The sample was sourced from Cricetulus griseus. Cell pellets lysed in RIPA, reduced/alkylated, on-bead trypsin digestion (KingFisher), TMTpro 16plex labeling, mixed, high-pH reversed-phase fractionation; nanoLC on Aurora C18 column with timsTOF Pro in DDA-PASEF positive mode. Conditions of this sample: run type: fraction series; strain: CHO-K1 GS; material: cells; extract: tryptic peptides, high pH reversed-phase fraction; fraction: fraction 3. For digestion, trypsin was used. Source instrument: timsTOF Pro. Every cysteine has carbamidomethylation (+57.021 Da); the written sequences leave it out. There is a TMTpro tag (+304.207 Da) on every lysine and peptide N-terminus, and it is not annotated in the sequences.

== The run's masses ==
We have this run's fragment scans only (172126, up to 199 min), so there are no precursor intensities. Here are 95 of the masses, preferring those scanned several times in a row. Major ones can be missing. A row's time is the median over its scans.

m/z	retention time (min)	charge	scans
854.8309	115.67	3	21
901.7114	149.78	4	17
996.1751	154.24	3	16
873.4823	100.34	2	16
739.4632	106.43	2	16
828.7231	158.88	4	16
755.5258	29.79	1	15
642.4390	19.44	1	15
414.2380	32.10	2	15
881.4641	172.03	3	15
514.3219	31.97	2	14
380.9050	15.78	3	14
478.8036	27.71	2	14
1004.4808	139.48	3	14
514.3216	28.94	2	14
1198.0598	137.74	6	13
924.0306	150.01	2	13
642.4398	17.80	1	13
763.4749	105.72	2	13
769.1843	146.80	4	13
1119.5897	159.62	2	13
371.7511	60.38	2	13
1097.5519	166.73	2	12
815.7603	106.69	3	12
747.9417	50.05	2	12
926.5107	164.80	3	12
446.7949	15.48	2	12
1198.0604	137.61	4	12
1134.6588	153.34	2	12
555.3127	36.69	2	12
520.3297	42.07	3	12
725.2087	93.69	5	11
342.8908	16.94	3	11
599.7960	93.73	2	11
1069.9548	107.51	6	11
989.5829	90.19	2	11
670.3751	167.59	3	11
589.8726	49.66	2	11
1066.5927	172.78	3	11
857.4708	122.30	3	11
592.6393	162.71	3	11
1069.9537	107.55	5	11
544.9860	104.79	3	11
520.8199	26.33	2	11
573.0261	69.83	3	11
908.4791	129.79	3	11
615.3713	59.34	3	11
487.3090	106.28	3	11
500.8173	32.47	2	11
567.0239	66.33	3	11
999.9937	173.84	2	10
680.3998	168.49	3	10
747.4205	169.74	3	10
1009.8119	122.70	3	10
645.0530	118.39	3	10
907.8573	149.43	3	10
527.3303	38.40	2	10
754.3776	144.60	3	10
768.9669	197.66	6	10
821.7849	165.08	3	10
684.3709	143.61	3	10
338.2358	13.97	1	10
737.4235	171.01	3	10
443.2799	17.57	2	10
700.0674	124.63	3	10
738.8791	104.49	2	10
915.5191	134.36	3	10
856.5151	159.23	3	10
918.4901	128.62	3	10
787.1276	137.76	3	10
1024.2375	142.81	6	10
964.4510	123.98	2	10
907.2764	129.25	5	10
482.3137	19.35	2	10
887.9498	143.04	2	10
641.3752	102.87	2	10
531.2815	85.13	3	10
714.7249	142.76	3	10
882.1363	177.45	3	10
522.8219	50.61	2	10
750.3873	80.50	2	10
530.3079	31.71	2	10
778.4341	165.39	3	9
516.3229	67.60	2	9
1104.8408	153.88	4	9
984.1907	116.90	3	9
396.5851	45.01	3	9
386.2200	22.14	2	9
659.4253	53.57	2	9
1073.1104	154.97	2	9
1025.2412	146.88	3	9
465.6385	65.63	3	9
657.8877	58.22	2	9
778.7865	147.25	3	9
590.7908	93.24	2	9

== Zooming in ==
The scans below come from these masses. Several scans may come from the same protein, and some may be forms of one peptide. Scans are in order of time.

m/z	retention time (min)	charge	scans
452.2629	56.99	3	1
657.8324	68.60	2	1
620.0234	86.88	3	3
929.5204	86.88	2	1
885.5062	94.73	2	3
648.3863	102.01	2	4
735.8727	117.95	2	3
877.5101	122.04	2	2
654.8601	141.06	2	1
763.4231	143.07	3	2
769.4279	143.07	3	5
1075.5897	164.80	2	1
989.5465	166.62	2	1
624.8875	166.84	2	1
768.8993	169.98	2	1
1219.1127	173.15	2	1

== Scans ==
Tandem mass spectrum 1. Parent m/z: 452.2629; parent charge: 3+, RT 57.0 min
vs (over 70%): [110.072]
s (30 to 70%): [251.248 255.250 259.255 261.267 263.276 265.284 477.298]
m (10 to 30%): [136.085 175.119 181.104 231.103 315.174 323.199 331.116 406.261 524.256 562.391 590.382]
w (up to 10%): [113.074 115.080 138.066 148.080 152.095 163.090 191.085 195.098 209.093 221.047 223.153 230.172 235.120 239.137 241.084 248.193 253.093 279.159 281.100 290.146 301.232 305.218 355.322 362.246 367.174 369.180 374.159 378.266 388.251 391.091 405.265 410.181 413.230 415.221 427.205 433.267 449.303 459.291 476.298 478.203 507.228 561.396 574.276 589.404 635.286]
Fragment matches:
ion	m/z
y1+	175.119
y2+	290.146
y3+	427.205
y4+	524.256
b1+	406.261
b2+	477.298
b3+	590.382
y3-NH3+	410.181
y4-NH3+	507.228
y5-NH3+	635.286
b2-H2O+	459.291
a1+	378.266
a2+	449.303
a3+	562.391
int. QPHD	478.203
imm H	110.072
Ranking: {"TALLQPHDR": "high"}

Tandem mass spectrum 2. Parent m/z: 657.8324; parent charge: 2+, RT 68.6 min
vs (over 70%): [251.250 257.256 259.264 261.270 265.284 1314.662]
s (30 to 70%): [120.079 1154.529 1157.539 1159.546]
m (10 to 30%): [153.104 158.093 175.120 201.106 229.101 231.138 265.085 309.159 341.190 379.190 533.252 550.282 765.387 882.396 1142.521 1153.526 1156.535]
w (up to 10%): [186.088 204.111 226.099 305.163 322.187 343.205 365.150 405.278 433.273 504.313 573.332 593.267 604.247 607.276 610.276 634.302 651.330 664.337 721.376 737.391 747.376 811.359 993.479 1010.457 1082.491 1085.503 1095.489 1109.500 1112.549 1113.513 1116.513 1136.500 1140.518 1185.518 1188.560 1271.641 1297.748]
Fragment matches:
ion	m/z
y1+	175.120
y2+	322.187
y4+	550.282
y5+	651.330
y6+	811.359
y7+	882.396
b1+	433.273
b2+	504.313
b3+	664.337
b4+	765.387
b6+	993.479
y1-NH3+	158.093
y2-NH3+	305.163
y4-NH3+	533.252
y5-NH3+	634.302
b4-H2O+	747.376
a1+	405.278
a4+	737.391
parent+	1314.662
imm F	120.079
Ranking: {"QACTPMFR": "high"}

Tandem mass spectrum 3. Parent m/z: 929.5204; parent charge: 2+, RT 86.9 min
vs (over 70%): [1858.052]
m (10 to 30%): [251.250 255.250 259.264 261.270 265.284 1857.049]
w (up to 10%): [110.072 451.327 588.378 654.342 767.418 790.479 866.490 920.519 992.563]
Fragment matches:
ion	m/z
y1+	451.327
y2+	588.378
y4+	790.479
y6+	992.563
b3+	654.342
b4+	767.418
b5+	866.490
parent-H2O++	920.519
parent+	1858.052
imm H	110.072
Ranking: {"YADIVTTTTHK": "fairly high"}

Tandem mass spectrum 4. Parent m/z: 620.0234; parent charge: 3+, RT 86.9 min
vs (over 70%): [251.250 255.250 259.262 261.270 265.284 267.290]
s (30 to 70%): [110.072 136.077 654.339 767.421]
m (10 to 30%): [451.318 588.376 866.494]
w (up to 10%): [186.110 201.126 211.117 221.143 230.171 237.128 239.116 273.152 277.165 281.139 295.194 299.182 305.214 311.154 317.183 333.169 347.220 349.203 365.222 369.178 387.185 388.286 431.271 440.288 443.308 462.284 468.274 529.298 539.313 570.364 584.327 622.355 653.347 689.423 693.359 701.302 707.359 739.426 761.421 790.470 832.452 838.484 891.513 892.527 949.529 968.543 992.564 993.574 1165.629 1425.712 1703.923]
Same neutral mass as scan 3, at another charge and at about the same time. Shared peaks include that scan's b3+, b4+, b5+, y1+, y2+, y4+ and y6+.
Fragment matches:
ion	m/z
y1+	451.318
y2+	588.376
y3+	689.423
y4+	790.470
y5+	891.513
y6+	992.564
b1+	468.274
b2+	539.313
b3+	654.339
b4+	767.421
b5+	866.494
y2-H2O+	570.364
b6-H2O+	949.529
a4+	739.426
imm H	110.072
imm Y	136.077
whole tag	305.214
Ranking: {"YADIVTTTTHK": "high"}

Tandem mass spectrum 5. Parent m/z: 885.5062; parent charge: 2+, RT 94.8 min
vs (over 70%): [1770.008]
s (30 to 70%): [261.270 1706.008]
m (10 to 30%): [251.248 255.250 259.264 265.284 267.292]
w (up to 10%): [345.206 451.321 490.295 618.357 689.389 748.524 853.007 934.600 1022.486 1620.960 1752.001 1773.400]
Fragment matches:
ion	m/z
y1+	451.321
y4+	748.524
y6+	934.600
b2+	490.295
b3+	618.357
b4+	689.389
b7+	1022.486
parent+	1770.008
Ranking: {"NAQAM(ox)ADALLK": "fairly high"}

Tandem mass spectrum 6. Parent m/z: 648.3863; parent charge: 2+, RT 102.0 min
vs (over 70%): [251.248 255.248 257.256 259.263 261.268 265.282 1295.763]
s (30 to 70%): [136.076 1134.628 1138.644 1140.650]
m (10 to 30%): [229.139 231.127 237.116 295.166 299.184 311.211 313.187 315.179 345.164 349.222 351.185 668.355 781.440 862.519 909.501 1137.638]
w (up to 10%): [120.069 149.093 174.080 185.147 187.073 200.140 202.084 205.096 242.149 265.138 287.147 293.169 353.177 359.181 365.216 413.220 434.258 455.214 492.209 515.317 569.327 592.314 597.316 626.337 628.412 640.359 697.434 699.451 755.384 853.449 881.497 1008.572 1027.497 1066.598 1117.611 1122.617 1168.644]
Fragment matches:
ion	m/z
y5+	628.412
y6+	699.451
y7+	862.519
b1+	434.258
b2+	597.316
b3+	668.355
b4+	781.440
b5+	909.501
b6+	1008.572
a2+	569.327
a3+	640.359
parent+	1295.763
imm Y	136.076
Ranking: {"EYALQVLR": "fairly high"}

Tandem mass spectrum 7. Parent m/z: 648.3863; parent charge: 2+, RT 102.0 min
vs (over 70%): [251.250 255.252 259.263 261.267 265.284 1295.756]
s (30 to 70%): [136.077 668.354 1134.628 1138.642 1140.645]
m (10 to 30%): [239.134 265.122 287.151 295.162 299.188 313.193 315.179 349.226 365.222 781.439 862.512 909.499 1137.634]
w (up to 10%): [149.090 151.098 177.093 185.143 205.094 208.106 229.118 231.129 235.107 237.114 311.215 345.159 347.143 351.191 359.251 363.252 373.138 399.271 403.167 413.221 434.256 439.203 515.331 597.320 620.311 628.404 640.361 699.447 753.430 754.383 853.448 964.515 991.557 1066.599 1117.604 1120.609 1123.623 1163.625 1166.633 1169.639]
The same precursor as scan 6 and at about the same time. The peaks in common include that scan's b1+, b2+, b3+, b4+, b5+, y5+, y6+ and y7+.
Fragment matches:
ion	m/z
y4+	515.331
y5+	628.404
y6+	699.447
y7+	862.512
b1+	434.256
b2+	597.320
b3+	668.354
b4+	781.439
b5+	909.499
a3+	640.361
parent+	1295.756
imm Y	136.077
Ranking: {"EYALQVLR": "fairly high"}

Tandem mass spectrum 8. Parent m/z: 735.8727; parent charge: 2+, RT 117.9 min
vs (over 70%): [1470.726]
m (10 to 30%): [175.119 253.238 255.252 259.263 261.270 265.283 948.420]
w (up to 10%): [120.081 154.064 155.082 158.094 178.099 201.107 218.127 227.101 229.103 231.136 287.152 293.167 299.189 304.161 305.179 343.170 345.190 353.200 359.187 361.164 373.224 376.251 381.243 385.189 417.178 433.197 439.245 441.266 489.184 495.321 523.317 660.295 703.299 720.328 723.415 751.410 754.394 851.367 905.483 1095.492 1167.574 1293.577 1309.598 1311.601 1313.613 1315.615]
Fragment matches:
ion	m/z
y1+	175.119
y2+	304.161
y6+	720.328
y7+	851.367
y8+	948.420
y9+	1095.492
b1+	376.251
b2+	523.317
b4+	751.410
b6+	905.483
b8+	1167.574
y1-NH3+	158.094
y6-NH3+	703.299
y7-H2O++	417.178
a2+	495.321
a4+	723.415
parent+	1470.726
imm F	120.081
Ranking: {"AFPMPGFDER": "high"}

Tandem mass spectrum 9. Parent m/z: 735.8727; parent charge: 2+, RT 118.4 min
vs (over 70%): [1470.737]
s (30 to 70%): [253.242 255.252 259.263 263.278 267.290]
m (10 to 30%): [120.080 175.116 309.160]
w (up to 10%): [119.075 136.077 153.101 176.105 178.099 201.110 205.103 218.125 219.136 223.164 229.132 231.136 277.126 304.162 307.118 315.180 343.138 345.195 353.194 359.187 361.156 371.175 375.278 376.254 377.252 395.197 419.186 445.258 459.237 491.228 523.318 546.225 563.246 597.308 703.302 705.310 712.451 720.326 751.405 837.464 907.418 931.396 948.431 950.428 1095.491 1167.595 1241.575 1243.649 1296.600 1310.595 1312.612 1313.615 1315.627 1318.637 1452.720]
Same precursor as scan 8 and at about the same time. Recurring here: that scan's b2+, b4+, b8+, y1+, y2+, y6+, y8+ and y9+.
Fragment matches:
ion	m/z
y1+	175.116
y2+	304.162
y3+	419.186
y6+	720.326
y8+	948.431
y9+	1095.491
b1+	376.254
b2+	523.318
b4+	751.405
b8+	1167.595
b9+	1296.600
y6-NH3+	703.302
y8-NH3+	931.396
parent+	1470.737
imm F	120.080
Ranking: {"AFPMPGFDER": "fairly high"}

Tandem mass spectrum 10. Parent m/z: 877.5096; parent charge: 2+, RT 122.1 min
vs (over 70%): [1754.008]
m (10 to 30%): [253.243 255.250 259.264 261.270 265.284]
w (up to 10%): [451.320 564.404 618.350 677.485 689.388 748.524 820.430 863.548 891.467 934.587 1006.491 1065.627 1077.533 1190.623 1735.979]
Against scan 5, this peptide measures about 15.99 Da lighter. Recurring here: scan 5's b3+, b4+, y1+, y4+ and y6+. Moved by the same mass: scan 5's b7+ to 1006.491.
Fragment matches:
ion	m/z
y1+	451.320
y2+	564.404
y3+	677.485
y4+	748.524
y5+	863.548
y6+	934.587
y7+	1065.627
b3+	618.350
b4+	689.388
b5+	820.430
b6+	891.467
b7+	1006.491
b8+	1077.533
b9+	1190.623
parent+	1754.008
Ranking: {"NAQAMADALLK": "fairly high"}

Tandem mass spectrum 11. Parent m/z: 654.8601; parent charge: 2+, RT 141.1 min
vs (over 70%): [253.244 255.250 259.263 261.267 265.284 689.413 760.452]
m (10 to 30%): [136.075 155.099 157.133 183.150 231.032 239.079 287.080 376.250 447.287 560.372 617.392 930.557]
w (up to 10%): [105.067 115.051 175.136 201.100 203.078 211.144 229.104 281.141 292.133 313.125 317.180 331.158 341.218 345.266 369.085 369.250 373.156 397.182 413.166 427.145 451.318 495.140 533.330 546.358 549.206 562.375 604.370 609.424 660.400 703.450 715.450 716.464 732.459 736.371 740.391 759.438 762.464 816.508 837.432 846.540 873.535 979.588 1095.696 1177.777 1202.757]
Fragment matches:
ion	m/z
y2+	292.133
b1+	376.250
b2+	447.287
b3+	560.372
b4+	689.413
b5+	760.452
b6+	873.535
b7+	930.557
a5+	732.459
Ranking: {"AALEALGSCL": "high"}

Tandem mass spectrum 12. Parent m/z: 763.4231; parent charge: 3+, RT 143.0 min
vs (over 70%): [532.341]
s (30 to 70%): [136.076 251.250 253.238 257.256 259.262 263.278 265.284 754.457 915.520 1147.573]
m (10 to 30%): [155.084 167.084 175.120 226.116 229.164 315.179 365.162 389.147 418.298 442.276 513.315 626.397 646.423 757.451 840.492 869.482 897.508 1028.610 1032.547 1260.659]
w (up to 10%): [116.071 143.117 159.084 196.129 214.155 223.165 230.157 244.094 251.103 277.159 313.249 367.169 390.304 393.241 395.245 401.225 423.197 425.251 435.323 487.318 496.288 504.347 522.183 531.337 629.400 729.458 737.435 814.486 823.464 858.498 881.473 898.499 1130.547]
Fragment matches:
ion	m/z
y1+	175.120
y4+	442.276
y5+	513.315
y6+	626.397
y7+	754.457
y8+	869.482
y9+	1032.547
y10+	1147.573
y11+	1260.659
b1+	418.298
b2+	532.341
b3+	629.400
b4+	757.451
b5+	858.498
b6+	915.520
b7+	1028.610
y4-NH3+	425.251
y5-NH3+	496.288
y7-NH3+	737.435
y10-NH3+	1130.547
b5-H2O+	840.492
b6-H2O+	897.508
b6-NH3+	898.499
a1+	390.304
a2+	504.347
a4+	729.458
int. DQ	244.094
int. DYDQ	522.183
imm Y	136.076
Ranking: {"LNPQTGLIDYDQLALT(-h2o)AR": "fairly high"}

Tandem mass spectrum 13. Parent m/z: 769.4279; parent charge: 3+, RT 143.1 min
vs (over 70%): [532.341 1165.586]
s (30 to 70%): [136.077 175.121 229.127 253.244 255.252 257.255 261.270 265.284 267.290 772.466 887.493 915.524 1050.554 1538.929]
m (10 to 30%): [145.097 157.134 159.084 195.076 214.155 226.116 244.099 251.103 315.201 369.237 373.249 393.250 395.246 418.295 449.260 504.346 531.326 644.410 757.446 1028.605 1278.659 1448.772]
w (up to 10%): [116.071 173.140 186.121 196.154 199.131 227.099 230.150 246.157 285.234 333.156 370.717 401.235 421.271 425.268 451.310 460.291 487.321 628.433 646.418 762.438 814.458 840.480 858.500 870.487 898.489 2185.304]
Against scan 12, the neutral mass is about 18.01 Da heavier. Recurring here: that scan's b1+, b2+, b4+, b5+, b6+, b7+ and y1+. Moved by the same mass: that scan's y4+ to 460.291, y5+ to 531.326, y6+ to 644.410, y7+ to 772.466, y8+ to 887.493.
Fragment matches:
ion	m/z
y1+	175.121
y2+	246.157
y4+	460.291
y5+	531.326
y6+	644.410
y7+	772.466
y8+	887.493
y9+	1050.554
y10+	1165.586
y11+	1278.659
y13+	1448.772
b1+	418.295
b2+	532.341
b4+	757.446
b5+	858.500
b6+	915.524
b7+	1028.605
y2-NH3+	229.127
b5-H2O+	840.480
b6-NH3+	898.489
a2+	504.346
imm Y	136.077
Ranking: {"LNPQTGLIDYDQLALTAR": "high"}

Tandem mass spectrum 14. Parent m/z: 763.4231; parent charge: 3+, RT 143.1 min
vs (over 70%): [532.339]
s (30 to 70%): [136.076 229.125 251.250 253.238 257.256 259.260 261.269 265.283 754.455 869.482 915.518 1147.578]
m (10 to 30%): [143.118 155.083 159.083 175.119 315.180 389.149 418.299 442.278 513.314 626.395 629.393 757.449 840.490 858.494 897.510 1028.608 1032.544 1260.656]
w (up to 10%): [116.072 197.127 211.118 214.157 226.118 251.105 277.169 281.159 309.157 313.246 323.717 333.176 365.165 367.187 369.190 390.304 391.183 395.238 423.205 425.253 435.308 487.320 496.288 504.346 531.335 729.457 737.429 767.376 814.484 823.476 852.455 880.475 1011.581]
The same precursor as scan 12 and at about the same time. Recurring here: scan 12's y4+, y5+, y6+, y7+, y8+, y9+, y10+ and y11+.
Fragment matches:
ion	m/z
y1+	175.119
y4+	442.278
y5+	513.314
y6+	626.395
y7+	754.455
y8+	869.482
y9+	1032.544
y10+	1147.578
y11+	1260.656
b1+	418.299
b2+	532.339
b3+	629.393
b4+	757.449
b5+	858.494
b6+	915.518
b7+	1028.608
y2-NH3+	229.125
y4-NH3+	425.253
y5-NH3+	496.288
y7-NH3+	737.429
y8-NH3+	852.455
b5-H2O+	840.490
b6-H2O+	897.510
b7-NH3+	1011.581
a1+	390.304
a2+	504.346
a4+	729.457
int. T(-h2o)A	155.083
int. LT(-h2o)	197.127
int. PQ	226.118
imm Y	136.076
Ranking: {"LNPQTGLIDYDQLALT(-h2o)AR": "fairly high"}

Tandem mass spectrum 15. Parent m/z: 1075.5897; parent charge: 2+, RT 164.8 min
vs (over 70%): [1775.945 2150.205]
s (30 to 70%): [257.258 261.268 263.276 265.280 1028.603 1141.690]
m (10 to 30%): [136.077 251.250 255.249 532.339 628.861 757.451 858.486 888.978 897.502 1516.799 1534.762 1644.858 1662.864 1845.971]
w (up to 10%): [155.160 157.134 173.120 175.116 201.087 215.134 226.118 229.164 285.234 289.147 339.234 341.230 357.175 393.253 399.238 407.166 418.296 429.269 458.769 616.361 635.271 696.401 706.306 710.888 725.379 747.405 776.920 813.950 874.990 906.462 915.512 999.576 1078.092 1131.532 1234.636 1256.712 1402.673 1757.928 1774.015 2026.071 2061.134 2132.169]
Compared with scan 13, this peptide measures about 156.10 Da lighter. The peaks in common include scan 13's b1+, b2+, b4+, b5+, b6+ and b7+. Moved by the same mass: that scan's y7+ to 616.361 (y6+ here).
Fragment matches:
ion	m/z
y6+	616.361
b1+	418.296
b2+	532.339
b4+	757.451
b5+	858.486
b6+	915.512
b7+	1028.603
b8+	1141.690
b9+	1256.712
b12+	1662.864
b13+	1775.945
b16+	2061.134
b6-H2O+	897.502
b11-H2O+	1516.799
b12-H2O+	1644.858
b13-H2O+	1757.928
int. DQL	357.175
imm Y	136.077
Ranking: {"LNPQTGLIDYDQLALTA": "high"}

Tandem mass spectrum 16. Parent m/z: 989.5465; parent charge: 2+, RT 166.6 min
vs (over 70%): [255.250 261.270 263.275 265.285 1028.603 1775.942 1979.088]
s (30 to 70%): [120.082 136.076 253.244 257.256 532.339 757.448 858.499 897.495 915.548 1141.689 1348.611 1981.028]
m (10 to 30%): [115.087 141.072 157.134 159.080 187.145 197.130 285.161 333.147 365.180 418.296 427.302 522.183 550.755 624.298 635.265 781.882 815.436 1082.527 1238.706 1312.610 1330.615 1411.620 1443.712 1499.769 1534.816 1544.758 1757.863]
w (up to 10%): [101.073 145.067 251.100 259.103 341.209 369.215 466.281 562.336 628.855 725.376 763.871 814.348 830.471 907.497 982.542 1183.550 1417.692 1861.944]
Against scan 15, the neutral mass is about 172.09 Da lighter. Recurring here: that scan's b1+, b2+, b4+, b5+, b7+, b8+ and b13+.
Fragment matches:
ion	m/z
b1+	418.296
b2+	532.339
b4+	757.448
b5+	858.499
b7+	1028.603
b8+	1141.689
b11+	1534.816
b13+	1775.942
b6-H2O+	897.495
b9-H2O+	1238.706
int. DYDQ	522.183
imm Y	136.076
Ranking: {"LNPQTGLIDYDQLAL": "high"}

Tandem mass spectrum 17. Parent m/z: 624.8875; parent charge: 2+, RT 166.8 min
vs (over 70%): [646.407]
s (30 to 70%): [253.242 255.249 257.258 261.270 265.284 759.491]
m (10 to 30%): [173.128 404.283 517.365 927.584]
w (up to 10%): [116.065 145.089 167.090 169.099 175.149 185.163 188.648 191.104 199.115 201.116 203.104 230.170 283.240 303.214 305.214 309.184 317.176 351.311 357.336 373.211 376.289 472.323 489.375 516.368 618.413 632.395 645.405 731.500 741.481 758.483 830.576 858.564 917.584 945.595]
Fragment matches:
ion	m/z
y2+	191.104
b1+	404.283
b2+	517.365
b3+	646.407
b4+	759.491
b5+	858.564
b6+	945.595
y4-H2O+	373.211
b4-H2O+	741.481
b6-H2O+	927.584
a1+	376.289
a2+	489.375
a3+	618.413
a4+	731.500
whole tag	305.214
Ranking: {"VLELVSITA": "high"}

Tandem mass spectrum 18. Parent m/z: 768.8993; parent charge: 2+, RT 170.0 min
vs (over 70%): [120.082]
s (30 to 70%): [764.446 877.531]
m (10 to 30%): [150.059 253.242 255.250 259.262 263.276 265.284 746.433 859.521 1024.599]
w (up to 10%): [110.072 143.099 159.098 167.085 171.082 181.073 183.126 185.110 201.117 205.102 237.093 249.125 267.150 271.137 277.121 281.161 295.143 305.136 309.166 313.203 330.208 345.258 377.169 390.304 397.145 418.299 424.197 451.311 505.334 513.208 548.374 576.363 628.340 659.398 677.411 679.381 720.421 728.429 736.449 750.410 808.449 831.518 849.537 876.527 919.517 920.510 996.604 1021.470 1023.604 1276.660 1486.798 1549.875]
Fragment matches:
ion	m/z
y1+	150.059
y2+	237.093
y4+	513.208
b1+	418.299
b2+	505.334
b3+	576.363
b4+	677.411
b5+	764.446
b6+	877.531
b7+	1024.599
b4-H2O+	659.398
b5-H2O+	746.433
b6-H2O+	859.521
a1+	390.304
a3+	548.374
a5+	736.449
a6+	849.537
a7+	996.604
int. FE-CO	249.125
int. FF-CO	267.150
int. FE	277.121
int. FF	295.143
imm F	120.082
Ranking: {"ISATSIFFESM": "high"}

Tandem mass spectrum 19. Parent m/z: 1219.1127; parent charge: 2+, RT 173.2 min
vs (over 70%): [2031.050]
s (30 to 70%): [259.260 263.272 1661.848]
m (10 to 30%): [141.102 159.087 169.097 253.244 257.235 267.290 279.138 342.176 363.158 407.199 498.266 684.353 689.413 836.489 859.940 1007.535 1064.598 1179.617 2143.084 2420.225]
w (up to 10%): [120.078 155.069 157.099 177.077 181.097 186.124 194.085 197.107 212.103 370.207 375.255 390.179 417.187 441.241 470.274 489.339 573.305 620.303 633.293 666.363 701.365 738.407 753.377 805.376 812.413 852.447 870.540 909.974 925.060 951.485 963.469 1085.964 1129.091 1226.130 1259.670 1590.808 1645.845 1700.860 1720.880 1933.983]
Fragment matches:
ion	m/z
y2+	279.138
y3+	407.199
y5+	620.303
b2+	489.339
b4+	689.413
b5+	836.489
b7+	1064.598
b8+	1179.617
b12+	1661.848
b16+	2031.050
b13-H2O+	1700.860
int. NVQ	342.176
int. GVNV	370.207
imm F	120.078
Ranking: {"ALEAFDLDPAQWGVNVQPY": "high"}

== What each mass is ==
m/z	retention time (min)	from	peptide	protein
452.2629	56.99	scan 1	TALLQPHDR	Shmt2
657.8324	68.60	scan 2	QACTPMFR	Shmt2
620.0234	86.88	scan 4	YADIVTTTTHK	Shmt2
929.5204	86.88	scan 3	YADIVTTTTHK	Shmt2
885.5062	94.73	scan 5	NAQAM(ox)ADALLK	Shmt2
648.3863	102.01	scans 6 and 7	EYALQVLR	Shmt2
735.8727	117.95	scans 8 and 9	AFPMPGFDER	Shmt2
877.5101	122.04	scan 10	NAQAMADALLK	Shmt2
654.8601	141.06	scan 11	AALEALGSCL	Shmt2
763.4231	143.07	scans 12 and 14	LNPQTGLIDYDQLALT(-h2o)AR	Shmt2
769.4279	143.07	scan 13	LNPQTGLIDYDQLALTAR	Shmt2
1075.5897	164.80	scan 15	LNPQTGLIDYDQLALTA	Shmt2
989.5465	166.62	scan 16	LNPQTGLIDYDQLAL	Shmt2
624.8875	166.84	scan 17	VLELVSITA	Shmt2
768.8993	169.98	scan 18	ISATSIFFESM	Shmt2
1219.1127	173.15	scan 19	ALEAFDLDPAQWGVNVQPY	Shmt2

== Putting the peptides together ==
- Scans 1, 2, 3, 4, 5, 6, 7, 8, 9, 10, 11, 12, 13, 14, 15, 16, 17, 18 and 19: 13 peptides of Serine hydroxymethyltransferase (Shmt2, G3HW36). These scans cover residues 83-92, 123-141, 152-160, 183-193, 197-214, 270-280, 341-367, 399-407 and 495-504 of its 504 residues.